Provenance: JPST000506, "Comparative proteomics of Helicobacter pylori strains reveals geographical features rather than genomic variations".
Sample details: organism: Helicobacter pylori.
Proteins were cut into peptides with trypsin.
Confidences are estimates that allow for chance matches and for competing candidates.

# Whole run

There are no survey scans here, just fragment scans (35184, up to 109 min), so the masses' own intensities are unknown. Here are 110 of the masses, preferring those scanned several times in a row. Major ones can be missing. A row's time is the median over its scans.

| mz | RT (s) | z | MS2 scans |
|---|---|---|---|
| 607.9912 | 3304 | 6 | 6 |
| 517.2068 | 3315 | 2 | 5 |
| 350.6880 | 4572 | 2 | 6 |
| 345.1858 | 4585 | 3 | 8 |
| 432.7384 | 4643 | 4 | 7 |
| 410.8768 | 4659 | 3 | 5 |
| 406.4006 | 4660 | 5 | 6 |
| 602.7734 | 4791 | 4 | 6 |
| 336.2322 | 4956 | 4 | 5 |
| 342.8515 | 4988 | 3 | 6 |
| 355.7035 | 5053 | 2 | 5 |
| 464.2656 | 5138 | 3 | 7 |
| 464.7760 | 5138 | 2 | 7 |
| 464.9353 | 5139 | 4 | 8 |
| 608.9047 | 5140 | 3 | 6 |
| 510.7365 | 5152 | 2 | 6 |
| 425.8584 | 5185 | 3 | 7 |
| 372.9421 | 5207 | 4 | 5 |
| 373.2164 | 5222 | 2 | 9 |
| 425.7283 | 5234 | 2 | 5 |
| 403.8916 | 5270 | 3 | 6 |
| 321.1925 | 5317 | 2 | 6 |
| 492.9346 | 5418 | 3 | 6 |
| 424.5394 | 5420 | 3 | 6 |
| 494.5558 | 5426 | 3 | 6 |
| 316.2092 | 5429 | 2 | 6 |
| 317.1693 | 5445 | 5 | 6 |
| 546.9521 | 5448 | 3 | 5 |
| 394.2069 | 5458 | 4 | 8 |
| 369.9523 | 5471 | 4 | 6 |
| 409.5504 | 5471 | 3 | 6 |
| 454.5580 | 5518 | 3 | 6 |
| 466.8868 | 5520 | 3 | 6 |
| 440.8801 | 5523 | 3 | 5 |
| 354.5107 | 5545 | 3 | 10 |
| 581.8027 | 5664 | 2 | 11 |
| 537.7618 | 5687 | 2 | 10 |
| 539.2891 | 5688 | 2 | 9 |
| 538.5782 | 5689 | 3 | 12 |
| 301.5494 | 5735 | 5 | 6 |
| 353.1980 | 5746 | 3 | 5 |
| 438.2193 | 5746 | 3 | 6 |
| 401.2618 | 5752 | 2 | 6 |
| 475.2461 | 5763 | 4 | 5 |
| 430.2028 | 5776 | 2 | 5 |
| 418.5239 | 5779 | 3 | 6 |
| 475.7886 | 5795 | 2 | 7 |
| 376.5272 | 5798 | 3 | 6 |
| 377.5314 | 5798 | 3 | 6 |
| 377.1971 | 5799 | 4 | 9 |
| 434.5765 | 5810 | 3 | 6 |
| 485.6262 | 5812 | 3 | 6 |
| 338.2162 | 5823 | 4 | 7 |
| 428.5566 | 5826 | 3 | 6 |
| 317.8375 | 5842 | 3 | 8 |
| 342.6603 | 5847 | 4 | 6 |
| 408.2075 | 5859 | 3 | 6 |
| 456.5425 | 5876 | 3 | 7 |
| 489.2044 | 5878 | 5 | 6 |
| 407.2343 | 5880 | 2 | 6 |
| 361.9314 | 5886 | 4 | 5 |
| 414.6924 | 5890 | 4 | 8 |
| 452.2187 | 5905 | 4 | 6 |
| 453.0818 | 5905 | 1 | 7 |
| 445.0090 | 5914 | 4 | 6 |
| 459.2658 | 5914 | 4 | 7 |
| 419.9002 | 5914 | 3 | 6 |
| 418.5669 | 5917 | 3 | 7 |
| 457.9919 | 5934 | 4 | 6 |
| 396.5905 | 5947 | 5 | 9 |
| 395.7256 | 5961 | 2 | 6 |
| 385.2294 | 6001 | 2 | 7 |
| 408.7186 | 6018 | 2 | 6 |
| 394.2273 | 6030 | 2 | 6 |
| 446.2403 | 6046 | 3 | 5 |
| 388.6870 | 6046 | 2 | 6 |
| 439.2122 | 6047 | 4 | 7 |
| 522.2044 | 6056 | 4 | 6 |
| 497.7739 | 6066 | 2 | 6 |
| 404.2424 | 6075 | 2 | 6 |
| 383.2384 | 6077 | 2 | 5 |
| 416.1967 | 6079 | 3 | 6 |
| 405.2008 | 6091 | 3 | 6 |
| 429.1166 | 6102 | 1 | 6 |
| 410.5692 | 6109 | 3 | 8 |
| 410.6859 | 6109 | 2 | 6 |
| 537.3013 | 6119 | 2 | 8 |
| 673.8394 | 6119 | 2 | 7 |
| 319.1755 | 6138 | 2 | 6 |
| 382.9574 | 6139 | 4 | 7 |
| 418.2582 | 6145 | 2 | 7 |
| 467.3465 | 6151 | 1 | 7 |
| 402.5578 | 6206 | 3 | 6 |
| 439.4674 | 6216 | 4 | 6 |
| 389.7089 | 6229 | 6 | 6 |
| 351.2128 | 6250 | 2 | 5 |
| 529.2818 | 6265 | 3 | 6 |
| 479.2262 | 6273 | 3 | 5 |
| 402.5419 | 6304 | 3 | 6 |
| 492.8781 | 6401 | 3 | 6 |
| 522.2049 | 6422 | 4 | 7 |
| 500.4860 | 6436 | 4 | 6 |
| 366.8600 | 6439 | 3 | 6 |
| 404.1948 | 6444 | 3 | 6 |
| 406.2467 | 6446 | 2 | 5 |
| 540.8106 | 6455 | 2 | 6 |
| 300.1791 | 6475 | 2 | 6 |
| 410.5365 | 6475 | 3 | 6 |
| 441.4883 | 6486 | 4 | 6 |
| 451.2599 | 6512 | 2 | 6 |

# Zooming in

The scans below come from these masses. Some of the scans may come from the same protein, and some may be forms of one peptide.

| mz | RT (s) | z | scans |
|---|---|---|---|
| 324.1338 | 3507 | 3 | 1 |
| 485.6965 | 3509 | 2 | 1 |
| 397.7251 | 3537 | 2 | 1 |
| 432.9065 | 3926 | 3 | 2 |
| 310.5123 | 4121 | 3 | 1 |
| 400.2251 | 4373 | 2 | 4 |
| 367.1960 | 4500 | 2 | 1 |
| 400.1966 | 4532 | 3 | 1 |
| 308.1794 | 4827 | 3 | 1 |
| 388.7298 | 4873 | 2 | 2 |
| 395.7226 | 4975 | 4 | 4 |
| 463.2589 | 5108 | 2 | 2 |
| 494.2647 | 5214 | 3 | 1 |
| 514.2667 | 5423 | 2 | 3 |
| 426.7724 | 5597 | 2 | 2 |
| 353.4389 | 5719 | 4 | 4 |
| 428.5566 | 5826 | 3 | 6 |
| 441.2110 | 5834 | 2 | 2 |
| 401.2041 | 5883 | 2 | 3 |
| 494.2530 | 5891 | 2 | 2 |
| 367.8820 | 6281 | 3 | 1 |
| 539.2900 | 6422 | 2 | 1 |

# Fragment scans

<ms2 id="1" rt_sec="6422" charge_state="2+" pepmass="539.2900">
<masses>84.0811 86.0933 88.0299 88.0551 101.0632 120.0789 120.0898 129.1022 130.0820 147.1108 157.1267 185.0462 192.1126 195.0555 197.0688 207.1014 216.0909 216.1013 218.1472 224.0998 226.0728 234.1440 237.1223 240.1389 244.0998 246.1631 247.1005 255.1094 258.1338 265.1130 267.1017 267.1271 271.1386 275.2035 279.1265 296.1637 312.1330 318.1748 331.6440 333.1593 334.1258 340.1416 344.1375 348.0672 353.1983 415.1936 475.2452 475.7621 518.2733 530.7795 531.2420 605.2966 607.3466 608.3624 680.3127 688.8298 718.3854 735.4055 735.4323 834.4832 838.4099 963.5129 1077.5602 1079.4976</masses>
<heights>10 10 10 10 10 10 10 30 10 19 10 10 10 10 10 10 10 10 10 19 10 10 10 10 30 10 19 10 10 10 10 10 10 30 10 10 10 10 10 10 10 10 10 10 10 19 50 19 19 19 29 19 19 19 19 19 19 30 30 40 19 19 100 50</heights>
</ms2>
Possible sequences:
#1 NEVQNAFKK - 99%
Peak assignments: imm K-NH3 at 84.08 | imm F at 120.08 | y1-H2O at 129.10 | y1-NH3 at 130.08 | y1 at 147.11 | a2 at 216.09 | y2 at 275.20 | y5 at 607.35 | y6-NH3 at 718.39 | y6 at 735.41 | y7 at 834.48 | y8 at 963.51 | prec at 1077.56

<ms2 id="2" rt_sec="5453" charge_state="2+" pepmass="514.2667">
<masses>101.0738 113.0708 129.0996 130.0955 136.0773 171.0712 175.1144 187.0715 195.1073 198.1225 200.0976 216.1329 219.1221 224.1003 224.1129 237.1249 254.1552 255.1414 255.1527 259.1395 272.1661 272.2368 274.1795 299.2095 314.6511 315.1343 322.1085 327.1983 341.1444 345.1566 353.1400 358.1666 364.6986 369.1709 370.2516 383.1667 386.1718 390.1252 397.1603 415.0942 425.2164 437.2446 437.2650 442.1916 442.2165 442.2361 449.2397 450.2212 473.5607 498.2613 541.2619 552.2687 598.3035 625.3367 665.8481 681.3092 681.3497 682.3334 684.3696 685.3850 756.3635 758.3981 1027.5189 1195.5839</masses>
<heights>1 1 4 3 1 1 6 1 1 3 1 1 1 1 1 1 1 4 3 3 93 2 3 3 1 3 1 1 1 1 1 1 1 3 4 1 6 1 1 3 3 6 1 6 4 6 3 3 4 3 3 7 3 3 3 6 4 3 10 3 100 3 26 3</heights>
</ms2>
Possible sequences:
#1 GAADAVRDPR - 99%
Peak assignments: a2 at 101.07 | y1 at 175.11 | int(AD) at 187.07 | b3 at 200.10 | y2-H2O at 254.16 | y2-NH3 at 255.14 | y2 at 272.17 | b4 at 315.13 | a5 at 358.17 | y3-H2O at 369.17 | b5 at 386.17 | int(DAVR) at 442.24 | y8 2+ at 450.22 | y5-NH3 at 625.34 | b8 at 756.36 | prec at 1027.52

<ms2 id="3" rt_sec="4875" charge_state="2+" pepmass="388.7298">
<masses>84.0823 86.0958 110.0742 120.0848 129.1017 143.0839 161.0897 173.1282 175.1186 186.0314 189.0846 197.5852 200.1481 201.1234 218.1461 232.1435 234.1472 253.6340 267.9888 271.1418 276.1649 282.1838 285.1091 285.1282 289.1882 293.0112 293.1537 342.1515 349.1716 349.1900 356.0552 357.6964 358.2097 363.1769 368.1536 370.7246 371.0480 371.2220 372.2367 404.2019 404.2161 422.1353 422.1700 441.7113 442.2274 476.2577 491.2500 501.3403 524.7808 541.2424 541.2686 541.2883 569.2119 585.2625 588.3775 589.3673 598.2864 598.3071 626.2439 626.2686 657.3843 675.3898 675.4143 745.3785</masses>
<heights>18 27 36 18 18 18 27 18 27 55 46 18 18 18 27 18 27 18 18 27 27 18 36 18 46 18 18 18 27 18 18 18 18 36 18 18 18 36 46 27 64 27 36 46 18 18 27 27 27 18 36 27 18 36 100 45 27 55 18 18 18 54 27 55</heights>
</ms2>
Possible sequences:
#1 TSSLVAAK - 99%
Peak assignments: imm K-NH3 at 84.08 | imm L/I at 86.10 | y1-H2O at 129.10 | a2 at 161.09 | b2 at 189.08 | y2-NH3 at 201.12 | y2 at 218.15 | y3 at 289.19 | y4-NH3 at 371.22 | y5 at 501.34 | b6-H2O at 541.29 | y6 at 588.38 | y7-H2O at 657.38 | y7 at 675.41

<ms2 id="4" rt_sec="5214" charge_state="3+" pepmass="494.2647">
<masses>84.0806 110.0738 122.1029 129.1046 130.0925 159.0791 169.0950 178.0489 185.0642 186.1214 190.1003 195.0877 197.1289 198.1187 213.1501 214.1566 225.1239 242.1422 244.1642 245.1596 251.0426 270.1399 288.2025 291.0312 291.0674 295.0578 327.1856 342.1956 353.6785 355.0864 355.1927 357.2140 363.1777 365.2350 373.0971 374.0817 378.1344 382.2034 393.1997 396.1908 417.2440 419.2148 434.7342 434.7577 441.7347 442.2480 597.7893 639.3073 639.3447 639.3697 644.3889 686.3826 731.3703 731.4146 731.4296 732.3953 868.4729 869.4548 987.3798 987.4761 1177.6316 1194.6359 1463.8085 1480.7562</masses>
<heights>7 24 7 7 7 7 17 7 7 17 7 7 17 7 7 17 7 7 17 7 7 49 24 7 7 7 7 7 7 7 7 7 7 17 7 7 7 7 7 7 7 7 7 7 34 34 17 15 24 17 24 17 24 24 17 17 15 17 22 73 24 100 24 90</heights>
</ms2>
Possible sequences:
#1 (cam)-TKPTQHSVQELR - 80%
#2 TK(cam)PTQHSVQELR - 5%
#3 something unlisted - 15%
Peak assignments, assuming the first: imm K-NH3 at 84.08 | imm H at 110.07 | b1 at 159.08 | b2-NH3 at 270.14 | y2 at 288.20 | y6-H2O 2+ at 357.21 | y3 at 417.24 | b7 2+ at 419.21 | y7 2+ at 434.73 | y5 at 644.39 | y6 at 731.41 | b6-H2O at 732.40 | y7 at 868.47 | y10-NH3 at 1177.63 | y10 at 1194.64

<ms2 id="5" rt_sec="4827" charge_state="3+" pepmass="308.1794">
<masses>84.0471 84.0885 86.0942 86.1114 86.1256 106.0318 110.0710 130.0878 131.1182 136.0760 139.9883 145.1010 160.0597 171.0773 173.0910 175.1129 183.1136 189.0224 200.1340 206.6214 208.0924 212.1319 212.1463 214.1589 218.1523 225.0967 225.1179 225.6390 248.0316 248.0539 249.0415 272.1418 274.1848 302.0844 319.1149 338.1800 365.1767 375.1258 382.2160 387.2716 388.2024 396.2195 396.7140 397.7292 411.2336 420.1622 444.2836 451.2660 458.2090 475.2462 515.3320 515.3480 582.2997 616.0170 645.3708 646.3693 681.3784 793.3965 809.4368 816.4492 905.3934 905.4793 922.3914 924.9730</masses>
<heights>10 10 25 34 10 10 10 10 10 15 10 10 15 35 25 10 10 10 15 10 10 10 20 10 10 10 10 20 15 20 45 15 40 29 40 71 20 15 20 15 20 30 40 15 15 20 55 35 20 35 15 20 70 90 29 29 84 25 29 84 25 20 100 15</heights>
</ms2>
Possible sequences:
#1 IQVGNHVR - 99%
Peak assignments: imm L/I at 86.09 | imm H at 110.07 | y1 at 175.11 | a2 at 214.16 | b2-NH3 at 225.12 | y2 at 274.18 | y7-NH3 2+ at 396.71 | y3 at 411.23 | y5 at 582.30 | y6 at 681.38 | y7 at 809.44

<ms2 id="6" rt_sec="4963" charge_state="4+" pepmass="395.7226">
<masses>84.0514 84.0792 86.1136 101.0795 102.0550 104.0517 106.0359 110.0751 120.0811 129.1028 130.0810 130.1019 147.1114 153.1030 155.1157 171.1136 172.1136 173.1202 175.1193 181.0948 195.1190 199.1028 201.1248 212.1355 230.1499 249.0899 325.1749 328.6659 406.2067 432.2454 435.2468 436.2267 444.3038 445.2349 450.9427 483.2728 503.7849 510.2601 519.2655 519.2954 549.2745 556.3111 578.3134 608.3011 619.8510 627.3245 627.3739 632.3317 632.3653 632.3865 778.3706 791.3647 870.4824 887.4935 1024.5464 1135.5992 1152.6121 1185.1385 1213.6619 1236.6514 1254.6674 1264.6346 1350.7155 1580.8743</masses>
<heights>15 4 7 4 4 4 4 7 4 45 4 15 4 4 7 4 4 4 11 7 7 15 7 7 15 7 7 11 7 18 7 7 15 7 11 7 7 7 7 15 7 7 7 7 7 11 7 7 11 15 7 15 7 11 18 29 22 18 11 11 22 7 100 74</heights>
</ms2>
Possible sequences:
#1 TKPTQHSVQELRR - 99%
Peak assignments: imm K-NH3 at 84.08 | imm E at 102.06 | y1 at 175.12 | b2-H2O at 212.14 | b2 at 230.15 | y7-H2O 2+ at 435.25 | y3 at 444.30 | y8-H2O 2+ at 503.78 | b5 at 556.31 | y10 2+ at 627.32 | y7-NH3 at 870.48 | y7 at 887.49 | y8 at 1024.55 | y9-NH3 at 1135.60 | y9 at 1152.61 | y10-NH3 at 1236.65 | y11 at 1350.72

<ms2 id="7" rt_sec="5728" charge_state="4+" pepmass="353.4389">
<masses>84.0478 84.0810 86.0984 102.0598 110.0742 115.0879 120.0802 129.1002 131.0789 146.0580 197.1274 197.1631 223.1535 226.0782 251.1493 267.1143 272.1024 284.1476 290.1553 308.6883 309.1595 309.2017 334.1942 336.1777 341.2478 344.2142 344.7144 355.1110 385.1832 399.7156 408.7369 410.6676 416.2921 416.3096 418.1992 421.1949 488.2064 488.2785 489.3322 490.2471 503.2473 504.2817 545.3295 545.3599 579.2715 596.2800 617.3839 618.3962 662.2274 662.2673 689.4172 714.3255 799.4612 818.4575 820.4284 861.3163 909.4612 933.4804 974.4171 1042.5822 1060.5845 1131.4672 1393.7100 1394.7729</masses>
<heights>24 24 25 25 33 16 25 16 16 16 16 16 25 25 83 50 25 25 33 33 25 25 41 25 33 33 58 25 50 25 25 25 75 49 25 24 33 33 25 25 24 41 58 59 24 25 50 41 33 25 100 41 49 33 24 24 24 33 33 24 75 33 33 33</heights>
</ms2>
Possible sequences:
#1 HLTNEEAAEIRK - 99%
Peak assignments: imm K-NH3 at 84.08 | imm L/I at 86.10 | imm H at 110.07 | y1-H2O at 129.10 | a2 at 223.15 | b2 at 251.15 | y5 2+ at 308.69 | b3-H2O at 334.19 | y6 2+ at 344.21 | y7-H2O 2+ at 399.72 | y7 2+ at 408.74 | y3 at 416.29 | y4 at 545.33 | y7-NH3 at 799.46

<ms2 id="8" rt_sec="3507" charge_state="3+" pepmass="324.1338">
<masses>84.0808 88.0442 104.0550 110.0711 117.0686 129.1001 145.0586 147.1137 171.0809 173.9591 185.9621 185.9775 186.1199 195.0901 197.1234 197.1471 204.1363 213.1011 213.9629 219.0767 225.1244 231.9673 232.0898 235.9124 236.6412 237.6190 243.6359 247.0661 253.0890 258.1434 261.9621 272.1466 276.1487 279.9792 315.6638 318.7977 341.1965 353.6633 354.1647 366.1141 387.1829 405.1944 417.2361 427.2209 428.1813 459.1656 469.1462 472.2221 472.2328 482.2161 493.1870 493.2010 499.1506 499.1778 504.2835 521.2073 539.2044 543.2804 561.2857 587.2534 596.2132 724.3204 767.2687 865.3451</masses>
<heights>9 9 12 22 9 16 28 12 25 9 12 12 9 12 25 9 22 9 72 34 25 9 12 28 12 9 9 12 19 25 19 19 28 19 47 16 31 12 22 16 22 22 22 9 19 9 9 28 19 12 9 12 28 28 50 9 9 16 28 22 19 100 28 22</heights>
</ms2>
Possible sequences:
#1 DMHDMHGK - 99%
Peak assignments: imm K-NH3 at 84.08 | imm M at 104.06 | imm H at 110.07 | y1-H2O at 129.10 | y1 at 147.11 | y2-H2O at 186.12 | y2 at 204.14 | a2 at 219.08 | b2 at 247.07 | y3 at 341.20 | y6-H2O 2+ at 353.66 | b3-H2O at 366.11 | y7 2+ at 428.18 | y4 at 472.23 | b4 at 499.15 | y5 at 587.25 | y6 at 724.32 | b6 at 767.27

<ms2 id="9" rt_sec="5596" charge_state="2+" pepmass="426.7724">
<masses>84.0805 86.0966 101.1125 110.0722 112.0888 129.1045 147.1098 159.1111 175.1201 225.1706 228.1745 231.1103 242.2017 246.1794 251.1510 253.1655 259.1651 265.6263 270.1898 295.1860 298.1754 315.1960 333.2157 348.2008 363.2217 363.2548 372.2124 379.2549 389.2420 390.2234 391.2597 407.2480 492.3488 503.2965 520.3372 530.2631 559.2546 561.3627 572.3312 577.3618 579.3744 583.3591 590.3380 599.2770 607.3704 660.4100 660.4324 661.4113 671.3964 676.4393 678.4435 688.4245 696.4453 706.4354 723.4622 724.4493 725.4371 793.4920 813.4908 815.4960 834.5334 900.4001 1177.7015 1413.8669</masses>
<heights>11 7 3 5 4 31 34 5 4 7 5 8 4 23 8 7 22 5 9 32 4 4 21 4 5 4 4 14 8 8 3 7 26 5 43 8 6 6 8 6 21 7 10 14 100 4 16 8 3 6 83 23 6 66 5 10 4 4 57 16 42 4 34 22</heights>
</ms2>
Possible sequences:
#1 RLHLSVK - 99%
Peak assignments: imm K-NH3 at 84.08 | imm L/I at 86.10 | imm H at 110.07 | imm R-NH3 at 112.09 | y1-H2O at 129.10 | y1 at 147.11 | y2-H2O at 228.17 | a2 at 242.20 | y2 at 246.18 | int(LH) at 251.15 | b2-NH3 at 253.17 | b2 at 270.19 | b5-H2O 2+ at 295.19 | y3-H2O at 315.20 | y3 at 333.22 | a3 at 379.25 | b3-H2O at 389.24 | b3-NH3 at 390.22 | b3 at 407.25 | a4 at 492.35 | b4-NH3 at 503.30 | b4 at 520.34 | a5 at 579.37 | y5 at 583.36 | b5-NH3 at 590.34 | b5 at 607.37 | y6-H2O at 678.44 | b6-H2O at 688.42 | y6 at 696.45 | b6 at 706.44

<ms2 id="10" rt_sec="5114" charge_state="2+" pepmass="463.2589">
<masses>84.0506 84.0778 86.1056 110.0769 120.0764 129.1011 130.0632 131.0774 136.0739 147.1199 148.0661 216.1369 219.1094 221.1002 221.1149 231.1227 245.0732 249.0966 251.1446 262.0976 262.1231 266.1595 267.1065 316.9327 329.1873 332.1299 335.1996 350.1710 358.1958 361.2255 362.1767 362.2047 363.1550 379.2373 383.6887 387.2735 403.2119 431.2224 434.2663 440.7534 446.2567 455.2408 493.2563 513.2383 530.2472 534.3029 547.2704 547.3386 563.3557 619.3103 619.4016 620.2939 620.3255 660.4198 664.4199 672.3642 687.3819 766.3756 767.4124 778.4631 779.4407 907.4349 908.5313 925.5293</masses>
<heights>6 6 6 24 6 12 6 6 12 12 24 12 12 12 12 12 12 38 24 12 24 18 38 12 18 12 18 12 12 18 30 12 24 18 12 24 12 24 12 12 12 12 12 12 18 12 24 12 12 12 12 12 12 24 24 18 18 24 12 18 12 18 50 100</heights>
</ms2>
Possible sequences:
#1 KHIALTNE - 99%
Peak assignments: imm K-NH3 at 84.08 | y1 at 148.07 | y2-NH3 at 245.07 | y2 at 262.10 | b2 at 266.16 | b3-H2O at 361.23 | b3-NH3 at 362.20 | y3 at 363.16 | b3 at 379.24 | y5-NH3 at 530.25 | y5 at 547.27 | b5 at 563.36 | b6 at 664.42 | b7 at 778.46

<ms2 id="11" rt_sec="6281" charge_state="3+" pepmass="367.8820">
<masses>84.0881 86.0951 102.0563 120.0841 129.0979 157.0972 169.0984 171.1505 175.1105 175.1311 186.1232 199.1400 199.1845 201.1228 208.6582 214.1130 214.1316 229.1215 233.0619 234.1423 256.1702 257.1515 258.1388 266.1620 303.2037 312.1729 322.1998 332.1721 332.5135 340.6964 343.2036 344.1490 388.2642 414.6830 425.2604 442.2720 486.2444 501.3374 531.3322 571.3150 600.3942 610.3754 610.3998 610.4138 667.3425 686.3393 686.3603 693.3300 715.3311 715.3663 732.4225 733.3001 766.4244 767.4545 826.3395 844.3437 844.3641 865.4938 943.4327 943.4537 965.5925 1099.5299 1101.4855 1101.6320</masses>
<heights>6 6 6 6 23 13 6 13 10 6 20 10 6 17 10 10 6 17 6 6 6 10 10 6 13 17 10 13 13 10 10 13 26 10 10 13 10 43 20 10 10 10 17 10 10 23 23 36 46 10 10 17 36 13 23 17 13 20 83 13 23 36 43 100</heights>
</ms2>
Possible sequences:
#1 RVSVEDIKR - 90%
Peak assignments: imm L/I at 86.10 | imm E at 102.06 | b2 at 256.17 | y4-H2O 2+ at 257.15 | y4 2+ at 266.16 | y2 at 303.20 | b3 at 343.20 | b4 at 442.27 | b5 at 571.32 | b6 at 686.34 | prec at 1101.63

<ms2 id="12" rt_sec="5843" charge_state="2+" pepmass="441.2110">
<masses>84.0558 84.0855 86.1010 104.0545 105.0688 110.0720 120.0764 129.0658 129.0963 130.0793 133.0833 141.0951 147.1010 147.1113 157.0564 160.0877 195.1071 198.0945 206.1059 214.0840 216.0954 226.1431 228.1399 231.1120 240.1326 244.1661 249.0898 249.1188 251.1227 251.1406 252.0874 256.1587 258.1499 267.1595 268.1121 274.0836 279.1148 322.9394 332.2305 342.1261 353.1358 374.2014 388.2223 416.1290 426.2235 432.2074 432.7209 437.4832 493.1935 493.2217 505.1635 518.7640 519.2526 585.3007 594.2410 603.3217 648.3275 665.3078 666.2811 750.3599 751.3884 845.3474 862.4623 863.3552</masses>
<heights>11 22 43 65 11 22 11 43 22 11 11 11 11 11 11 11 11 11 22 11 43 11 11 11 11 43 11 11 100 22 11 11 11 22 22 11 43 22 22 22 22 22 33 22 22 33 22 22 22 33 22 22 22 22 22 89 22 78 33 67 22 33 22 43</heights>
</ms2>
Possible sequences:
#1 MFSQGSPK - 99%
Peak assignments: imm M at 104.05 | y1 at 147.11 | y2 at 244.17 | a2 at 251.12 | b2 at 279.11 | y4 at 388.22 | prec-H2O 2+ at 432.21 | y6-H2O at 585.30 | y6 at 603.32 | y7 at 750.36

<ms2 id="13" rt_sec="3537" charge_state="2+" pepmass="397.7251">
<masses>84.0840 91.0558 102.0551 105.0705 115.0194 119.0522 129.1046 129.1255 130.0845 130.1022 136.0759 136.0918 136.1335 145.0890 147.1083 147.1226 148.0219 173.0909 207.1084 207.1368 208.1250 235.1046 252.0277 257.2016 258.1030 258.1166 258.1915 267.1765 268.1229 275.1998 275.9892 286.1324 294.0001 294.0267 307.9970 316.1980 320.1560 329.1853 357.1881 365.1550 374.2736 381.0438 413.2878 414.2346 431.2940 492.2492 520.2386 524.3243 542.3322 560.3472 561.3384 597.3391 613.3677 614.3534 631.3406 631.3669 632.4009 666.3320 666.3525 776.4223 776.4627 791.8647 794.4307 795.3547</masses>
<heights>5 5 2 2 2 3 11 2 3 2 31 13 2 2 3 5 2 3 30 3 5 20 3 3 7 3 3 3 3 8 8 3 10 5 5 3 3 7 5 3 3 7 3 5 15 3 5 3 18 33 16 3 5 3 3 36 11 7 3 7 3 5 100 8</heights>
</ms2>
Possible sequences:
#1 YAEGVKK - 99%
Peak assignments: imm E at 102.06 | y1-H2O at 129.10 | y1-NH3 at 130.08 | imm Y at 136.08 | y1 at 147.11 | a2 at 207.11 | b2 at 235.10 | int(AEG) at 258.10 | y2-NH3 at 258.19 | int(EGV-H2O) at 268.12 | y2 at 275.20 | int(EGV) at 286.13 | y6 2+ at 316.20 | y3 at 374.27 | y4-H2O at 413.29 | int(EGVK) at 414.23 | y4 at 431.29 | b5 at 520.24 | y5-H2O at 542.33 | y5 at 560.35 | y6-H2O at 613.37 | y6-NH3 at 614.35 | y6 at 631.37 | prec at 794.43

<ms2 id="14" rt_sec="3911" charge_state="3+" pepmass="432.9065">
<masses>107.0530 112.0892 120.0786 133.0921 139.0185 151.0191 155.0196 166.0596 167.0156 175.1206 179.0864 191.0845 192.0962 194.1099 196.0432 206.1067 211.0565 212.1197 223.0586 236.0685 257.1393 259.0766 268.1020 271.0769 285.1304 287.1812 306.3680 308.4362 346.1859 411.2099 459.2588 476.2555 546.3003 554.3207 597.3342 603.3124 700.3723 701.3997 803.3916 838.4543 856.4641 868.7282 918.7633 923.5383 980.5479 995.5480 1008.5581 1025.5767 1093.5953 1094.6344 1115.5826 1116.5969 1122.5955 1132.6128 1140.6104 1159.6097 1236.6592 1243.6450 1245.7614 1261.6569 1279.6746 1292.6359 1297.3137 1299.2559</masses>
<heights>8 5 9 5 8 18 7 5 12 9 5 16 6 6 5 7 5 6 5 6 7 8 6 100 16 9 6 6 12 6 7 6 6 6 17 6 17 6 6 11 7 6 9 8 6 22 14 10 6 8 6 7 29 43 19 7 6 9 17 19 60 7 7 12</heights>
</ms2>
Possible sequences:
#1 FHRRPGSIGNR - 99%
Peak assignments: imm R-NH3 at 112.09 | imm F at 120.08 | y1 at 175.12 | b3-H2O 2+ at 212.12 | a2 at 257.14 | b2 at 285.13 | y3 at 346.19 | b7-NH3 2+ at 411.21 | y4 at 459.26 | b8 2+ at 476.26 | y5 at 546.30 | b4 at 597.33 | y6 at 603.31 | y7 at 700.37 | b7 at 838.45 | y8 at 856.46 | a9 at 980.55 | y9-NH3 at 995.55 | b9 at 1008.56 | b10 at 1122.60 | y10-NH3 at 1132.61

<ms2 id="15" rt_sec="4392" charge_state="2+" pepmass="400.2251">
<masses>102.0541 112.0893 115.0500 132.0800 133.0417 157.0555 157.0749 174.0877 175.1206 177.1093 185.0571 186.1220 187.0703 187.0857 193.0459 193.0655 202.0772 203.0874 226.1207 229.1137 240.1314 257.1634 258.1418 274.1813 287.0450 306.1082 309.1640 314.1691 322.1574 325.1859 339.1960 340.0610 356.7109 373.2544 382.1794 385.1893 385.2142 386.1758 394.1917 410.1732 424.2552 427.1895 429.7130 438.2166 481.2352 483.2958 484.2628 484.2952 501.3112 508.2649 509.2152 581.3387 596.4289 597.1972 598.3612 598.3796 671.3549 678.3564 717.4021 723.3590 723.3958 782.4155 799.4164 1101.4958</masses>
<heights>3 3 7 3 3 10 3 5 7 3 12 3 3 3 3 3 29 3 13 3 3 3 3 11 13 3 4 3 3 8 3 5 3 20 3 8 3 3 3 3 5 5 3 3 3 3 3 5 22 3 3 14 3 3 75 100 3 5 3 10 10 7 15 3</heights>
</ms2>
Possible sequences:
#1 SNPQVVR - 99%
Peak assignments: imm R-NH3 at 112.09 | a2 at 174.09 | y1 at 175.12 | b2-NH3 at 185.06 | b2 at 202.08 | y2-NH3 at 257.16 | y2 at 274.18 | int(PQV) at 325.19 | y6 2+ at 356.71 | y3 at 373.25 | b4-NH3 at 410.17 | int(PQVV) at 424.26 | b4 at 427.19 | y4-H2O at 483.30 | y4-NH3 at 484.30 | y4 at 501.31 | b5-H2O at 508.26 | b5-NH3 at 509.22 | y5-NH3 at 581.34 | y5 at 598.36

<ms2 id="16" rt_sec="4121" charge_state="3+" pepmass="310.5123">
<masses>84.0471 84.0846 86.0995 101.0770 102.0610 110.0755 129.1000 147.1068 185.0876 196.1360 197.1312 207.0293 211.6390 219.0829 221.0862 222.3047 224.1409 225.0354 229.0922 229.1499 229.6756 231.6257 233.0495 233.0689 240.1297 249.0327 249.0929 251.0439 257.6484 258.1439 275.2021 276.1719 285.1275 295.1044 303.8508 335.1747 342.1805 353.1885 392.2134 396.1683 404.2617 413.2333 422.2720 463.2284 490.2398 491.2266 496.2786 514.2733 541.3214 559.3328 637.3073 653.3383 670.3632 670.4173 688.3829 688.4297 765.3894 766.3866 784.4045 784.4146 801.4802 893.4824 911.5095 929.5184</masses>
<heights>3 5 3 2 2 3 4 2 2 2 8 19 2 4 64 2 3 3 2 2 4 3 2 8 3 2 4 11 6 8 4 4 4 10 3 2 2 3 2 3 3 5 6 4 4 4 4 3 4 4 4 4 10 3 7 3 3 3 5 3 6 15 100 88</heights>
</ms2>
Possible sequences:
#1 QLEHFKK - 90%
Peak assignments: y1-H2O at 129.10 | y3 2+ at 211.64 | b2-H2O at 224.14 | y2 at 275.20 | b3-H2O at 353.19 | b6 2+ at 392.21 | y3-H2O at 404.26 | y3 at 422.27 | b4-H2O at 490.24 | b4-NH3 at 491.23 | y4-H2O at 541.32 | y4 at 559.33 | b5-H2O at 637.31 | y5-H2O at 670.36 | y5 at 688.38 | b6-H2O at 765.39 | b6-NH3 at 766.39 | y6-NH3 at 784.41 | y6 at 801.48 | prec at 929.52

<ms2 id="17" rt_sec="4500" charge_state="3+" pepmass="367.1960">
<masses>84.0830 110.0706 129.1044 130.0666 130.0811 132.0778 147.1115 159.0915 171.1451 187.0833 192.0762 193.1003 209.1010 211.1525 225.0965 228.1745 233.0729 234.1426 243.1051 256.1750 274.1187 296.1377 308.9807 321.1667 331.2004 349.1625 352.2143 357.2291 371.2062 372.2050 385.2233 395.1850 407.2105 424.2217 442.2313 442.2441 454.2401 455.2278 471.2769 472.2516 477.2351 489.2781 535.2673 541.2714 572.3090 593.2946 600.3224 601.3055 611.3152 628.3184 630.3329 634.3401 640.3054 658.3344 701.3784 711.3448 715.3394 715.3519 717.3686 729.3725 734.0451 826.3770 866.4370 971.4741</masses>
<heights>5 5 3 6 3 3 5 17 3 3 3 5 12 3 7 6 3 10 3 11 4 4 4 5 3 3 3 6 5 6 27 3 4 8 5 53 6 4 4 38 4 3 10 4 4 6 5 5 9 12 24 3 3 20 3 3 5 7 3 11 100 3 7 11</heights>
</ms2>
Possible sequences:
#1 RVESWAHSK - 90%
Peak assignments: imm K-NH3 at 84.08 | imm H at 110.07 | y1-H2O at 129.10 | y1 at 147.11 | imm W at 159.09 | int(AH) at 209.10 | int(HS) at 225.10 | y2 at 234.14 | b2 at 256.18 | int(SW) at 274.12 | int(AHS) at 296.14 | b5-NH3 2+ at 321.17 | a3 at 357.23 | y3 at 371.21 | b3 at 385.22 | int(WAH) at 395.19 | y4-H2O at 424.22 | y4 at 442.24 | b4-H2O at 454.24 | b4-NH3 at 455.23 | b4 at 472.25 | b8 2+ at 477.24 | y5 at 628.32 | a5 at 630.33 | b5-H2O at 640.31 | b5 at 658.33 | a6 at 701.38 | b6-H2O at 711.34 | y6 at 715.35 | b6 at 729.37 | y7-H2O at 826.38 | b7 at 866.44

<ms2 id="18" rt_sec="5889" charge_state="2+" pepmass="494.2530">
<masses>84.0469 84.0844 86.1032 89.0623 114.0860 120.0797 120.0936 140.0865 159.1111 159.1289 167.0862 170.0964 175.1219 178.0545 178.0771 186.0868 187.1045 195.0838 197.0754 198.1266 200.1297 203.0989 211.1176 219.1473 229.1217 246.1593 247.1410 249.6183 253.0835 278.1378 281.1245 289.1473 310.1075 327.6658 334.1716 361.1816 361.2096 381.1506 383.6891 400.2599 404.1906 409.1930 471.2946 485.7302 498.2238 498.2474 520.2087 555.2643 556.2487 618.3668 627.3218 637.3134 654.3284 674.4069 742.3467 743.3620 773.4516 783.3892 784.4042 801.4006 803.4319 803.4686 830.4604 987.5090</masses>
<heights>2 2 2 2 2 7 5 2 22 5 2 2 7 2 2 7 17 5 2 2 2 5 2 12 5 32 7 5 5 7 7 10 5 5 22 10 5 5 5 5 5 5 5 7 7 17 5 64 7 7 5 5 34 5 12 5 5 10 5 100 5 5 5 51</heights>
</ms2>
Possible sequences:
#1 SVFVGHDAR - 99%
Peak assignments: imm F at 120.08 | a2 at 159.11 | y1 at 175.12 | b2 at 187.10 | int(GH) at 195.08 | int(VF-CO) at 219.15 | y2-NH3 at 229.12 | y2 at 246.16 | int(VF) at 247.14 | y4 2+ at 249.62 | y5 2+ at 278.14 | int(GHD) at 310.11 | y6 2+ at 327.67 | b3 at 334.17 | y3 at 361.18 | int(GHDA) at 381.15 | prec-NH3 2+ at 485.73 | y4 at 498.25 | y5 at 555.26 | b6 at 627.32 | y6-NH3 at 637.31 | y6 at 654.33 | b7 at 742.35 | b7 13C at 743.36 | y7-H2O at 783.39 | y7-NH3 at 784.40 | y7 at 801.40 | prec at 987.51

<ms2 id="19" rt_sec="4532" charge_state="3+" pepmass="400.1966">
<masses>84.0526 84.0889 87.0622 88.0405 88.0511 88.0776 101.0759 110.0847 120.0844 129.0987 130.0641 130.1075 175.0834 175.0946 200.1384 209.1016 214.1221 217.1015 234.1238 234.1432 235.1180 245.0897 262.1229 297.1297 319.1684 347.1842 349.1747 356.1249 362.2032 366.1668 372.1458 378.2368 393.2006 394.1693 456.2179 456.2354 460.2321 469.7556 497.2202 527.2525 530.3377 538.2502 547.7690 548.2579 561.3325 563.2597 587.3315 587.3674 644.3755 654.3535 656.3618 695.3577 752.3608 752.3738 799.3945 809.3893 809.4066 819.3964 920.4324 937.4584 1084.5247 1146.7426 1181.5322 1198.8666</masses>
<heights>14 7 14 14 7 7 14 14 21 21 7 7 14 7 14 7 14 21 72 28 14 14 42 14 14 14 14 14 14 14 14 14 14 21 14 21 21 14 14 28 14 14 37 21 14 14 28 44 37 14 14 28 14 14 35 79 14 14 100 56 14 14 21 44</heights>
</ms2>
Possible sequences:
#1 NFQGGPAAHGSR - 99%
Peak assignments: a2 at 234.12 | b2-NH3 at 245.09 | b2 at 262.12 | y3 at 319.17 | y4 at 456.24 | y10-H2O 2+ at 460.23 | y5 at 527.25 | y7 at 695.36 | y8 at 752.37 | y9 at 809.41 | b10-NH3 at 920.43 | b10 at 937.46 | y11 at 1084.52

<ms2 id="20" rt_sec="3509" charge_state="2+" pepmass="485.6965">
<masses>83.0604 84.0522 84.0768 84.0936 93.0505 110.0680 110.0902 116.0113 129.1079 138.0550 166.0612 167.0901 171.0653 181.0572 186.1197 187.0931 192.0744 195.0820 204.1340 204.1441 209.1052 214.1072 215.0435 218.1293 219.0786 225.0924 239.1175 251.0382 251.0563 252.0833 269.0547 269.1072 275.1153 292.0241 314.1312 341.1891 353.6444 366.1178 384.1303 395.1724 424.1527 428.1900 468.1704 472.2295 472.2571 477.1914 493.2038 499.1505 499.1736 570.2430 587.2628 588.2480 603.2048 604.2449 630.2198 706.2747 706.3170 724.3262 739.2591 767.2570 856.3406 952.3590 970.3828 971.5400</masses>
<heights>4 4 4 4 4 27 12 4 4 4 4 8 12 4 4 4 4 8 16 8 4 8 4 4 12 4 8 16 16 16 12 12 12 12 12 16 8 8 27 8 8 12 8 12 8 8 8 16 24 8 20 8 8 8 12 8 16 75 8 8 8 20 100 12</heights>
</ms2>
Same neutral mass as scan 8, at another charge and at about the same time. The peaks in common include that scan's b4, b6, y2, y3, y4, y5, y6 and y7 2+.
Possible sequences:
#1 DMHDMHGK - 99%
Peak assignments: y2-H2O at 186.12 | y2 at 204.13 | a2 at 219.08 | y3 at 341.19 | y6-H2O 2+ at 353.64 | b3-H2O at 366.12 | b3 at 384.13 | y7 2+ at 428.19 | y4 at 472.23 | prec-NH3 2+ at 477.19 | b4 at 499.15 | y5-NH3 at 570.24 | y5 at 587.26 | b5 at 630.22 | y6-H2O at 706.32 | y6 at 724.33 | a6 at 739.26 | b6 at 767.26 | prec at 970.38

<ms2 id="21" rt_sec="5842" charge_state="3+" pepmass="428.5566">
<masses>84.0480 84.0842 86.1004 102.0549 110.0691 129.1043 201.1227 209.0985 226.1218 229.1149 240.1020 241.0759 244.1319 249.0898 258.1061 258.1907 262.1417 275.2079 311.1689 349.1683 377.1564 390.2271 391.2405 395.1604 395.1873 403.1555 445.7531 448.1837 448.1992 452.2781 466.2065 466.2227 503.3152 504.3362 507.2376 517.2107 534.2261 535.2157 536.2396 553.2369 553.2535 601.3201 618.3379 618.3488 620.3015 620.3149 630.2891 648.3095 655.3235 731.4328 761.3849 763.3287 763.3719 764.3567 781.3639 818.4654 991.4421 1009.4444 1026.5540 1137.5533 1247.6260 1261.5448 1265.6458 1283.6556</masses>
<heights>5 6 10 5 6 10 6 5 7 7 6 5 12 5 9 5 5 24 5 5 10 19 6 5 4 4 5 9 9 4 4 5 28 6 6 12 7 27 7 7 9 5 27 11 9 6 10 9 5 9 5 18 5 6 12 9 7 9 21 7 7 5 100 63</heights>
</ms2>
Possible sequences:
#1 EQHASLDLDKK - 99%
Peak assignments: a1 at 102.05 | imm H at 110.07 | y1-H2O at 129.10 | int(SL) at 201.12 | int(LD) at 229.11 | b2-H2O at 240.10 | b2-NH3 at 241.08 | int(DK) at 244.13 | b2 at 258.11 | y2 at 275.21 | b3-H2O at 377.16 | y3 at 390.23 | b3 at 395.16 | b4-H2O at 448.20 | b4 at 466.21 | y4 at 503.32 | b5-H2O at 535.22 | b5 at 553.24 | y5-NH3 at 601.32 | y5 at 618.35 | b6-H2O at 648.31 | y6 at 731.43 | b7-H2O at 763.33 | b7 at 781.36 | y7 at 818.47 | b9-H2O at 991.44 | b9 at 1009.44 | y9 at 1026.55 | b10 at 1137.55 | prec at 1283.66

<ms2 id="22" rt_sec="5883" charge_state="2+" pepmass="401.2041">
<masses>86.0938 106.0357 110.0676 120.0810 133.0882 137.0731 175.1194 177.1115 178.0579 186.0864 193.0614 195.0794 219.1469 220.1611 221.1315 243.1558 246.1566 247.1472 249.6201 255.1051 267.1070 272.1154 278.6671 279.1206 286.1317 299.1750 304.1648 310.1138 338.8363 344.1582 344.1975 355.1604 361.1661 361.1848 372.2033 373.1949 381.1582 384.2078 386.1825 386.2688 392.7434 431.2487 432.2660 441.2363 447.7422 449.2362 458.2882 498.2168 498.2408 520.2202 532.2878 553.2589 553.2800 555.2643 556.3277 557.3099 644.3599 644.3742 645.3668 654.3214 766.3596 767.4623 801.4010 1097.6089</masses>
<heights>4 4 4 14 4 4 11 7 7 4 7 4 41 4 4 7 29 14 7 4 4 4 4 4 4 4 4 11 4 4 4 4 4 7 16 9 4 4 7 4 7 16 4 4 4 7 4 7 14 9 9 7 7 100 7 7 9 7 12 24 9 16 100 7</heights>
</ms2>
Relative to scan 18, the neutral mass is about 186.10 Da lighter. The peaks in common include scan 18's y1, y2, y3, y4, y4 2+, y5 and y6.
Possible sequences:
#1 FVGHDAR - 99%
Peak assignments: imm F at 120.08 | y1 at 175.12 | a2 at 219.15 | y2 at 246.16 | b2 at 247.15 | y4 2+ at 249.62 | b3 at 304.16 | int(GHD) at 310.11 | y3-NH3 at 344.16 | y3 at 361.18 | int(GHDA) at 381.16 | b4 at 441.24 | y4 at 498.24 | y5 at 555.26 | y6 at 654.32 | prec at 801.40

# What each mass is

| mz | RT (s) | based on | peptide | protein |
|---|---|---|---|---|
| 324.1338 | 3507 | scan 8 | DMHDMHGK | a variant or close relative of katA |
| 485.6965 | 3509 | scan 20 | DMHDMHGK | a variant or close relative of katA |
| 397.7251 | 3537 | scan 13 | YAEGVKK | katA |
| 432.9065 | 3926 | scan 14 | FHRRPGSIGNR | rplC |
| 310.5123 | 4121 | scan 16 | QLEHFKK | katA |
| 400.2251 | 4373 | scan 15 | SNPQVVR | a variant or close relative of rpsD |
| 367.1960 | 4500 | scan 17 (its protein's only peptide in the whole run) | RVESWAHSK | Fumarate reductase iron-sulfur subunit (A0AAE7AMT6) (rests on one peptide) |
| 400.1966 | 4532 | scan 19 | NFQGGPAAHGSR | rplC |
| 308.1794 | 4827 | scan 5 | IQVGNHVR | Acriflavin resistance protein (A0AB36KC38) |
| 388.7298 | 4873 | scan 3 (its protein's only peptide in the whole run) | TSSLVAAK | flgE (rests on one peptide) |
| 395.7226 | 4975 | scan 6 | TKPTQHSVQELRR | pyrG |
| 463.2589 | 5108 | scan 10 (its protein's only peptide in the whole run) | KHIALTNE | Uncharacterized protein (A0A7K1NZN5) (rests on one peptide) |
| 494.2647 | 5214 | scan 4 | (cam)-TKPTQHSVQELR (site uncertain) | pyrG |
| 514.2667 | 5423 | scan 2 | GAADAVRDPR | a variant or close relative of katA |
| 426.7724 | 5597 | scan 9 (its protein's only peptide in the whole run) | RLHLSVK | ndk (rests on one peptide) |
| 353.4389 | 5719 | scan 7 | HLTNEEAAEIRK | a variant or close relative of katA |
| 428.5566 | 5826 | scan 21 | EQHASLDLDKK | rplI (or a close relative) |
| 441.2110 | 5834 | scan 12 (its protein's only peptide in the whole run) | MFSQGSPK | flgG (rests on one peptide) |
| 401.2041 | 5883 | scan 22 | FVGHDAR | Phospho-sugar mutase (A0A4Y4WRS3) |
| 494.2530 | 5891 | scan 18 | SVFVGHDAR | Phospho-sugar mutase (A0A4Y4WRS3) |
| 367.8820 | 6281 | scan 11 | RVSVEDIKR | Acriflavin resistance protein (A0AB36KC38) |
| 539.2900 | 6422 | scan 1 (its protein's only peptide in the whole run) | NEVQNAFKK | site-specific DNA-methyltransferase (adenine-specific) (A0A7Z6YBZ4) (rests on one peptide) |

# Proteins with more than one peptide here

- Scans 2, 7, 8, 13, 16 and 20: 5 peptides of Catalase (katA, P77872) or of its close relatives.
- Scans 4 and 6: 2 peptides of CTP synthase (pyrG, Q9ZM99). These scans cover residues 189-201 of its 538 residues.
- Scans 5 and 11: 2 peptides of Acriflavin resistance protein (B0X41_04870, A0AB36KC38). These scans cover residues 240-247 and 759-767 of its 1028 residues.
- Scans 14 and 19: 2 peptides of Large ribosomal subunit protein uL3 (rplC, P56031). These scans cover residues 113-135 of its 191 residues.
- Scans 18 and 22: 2 peptides of Phospho-sugar mutase (B0X69_08465, A0A4Y4WRS3). These scans cover residues 41-49 of its 459 residues.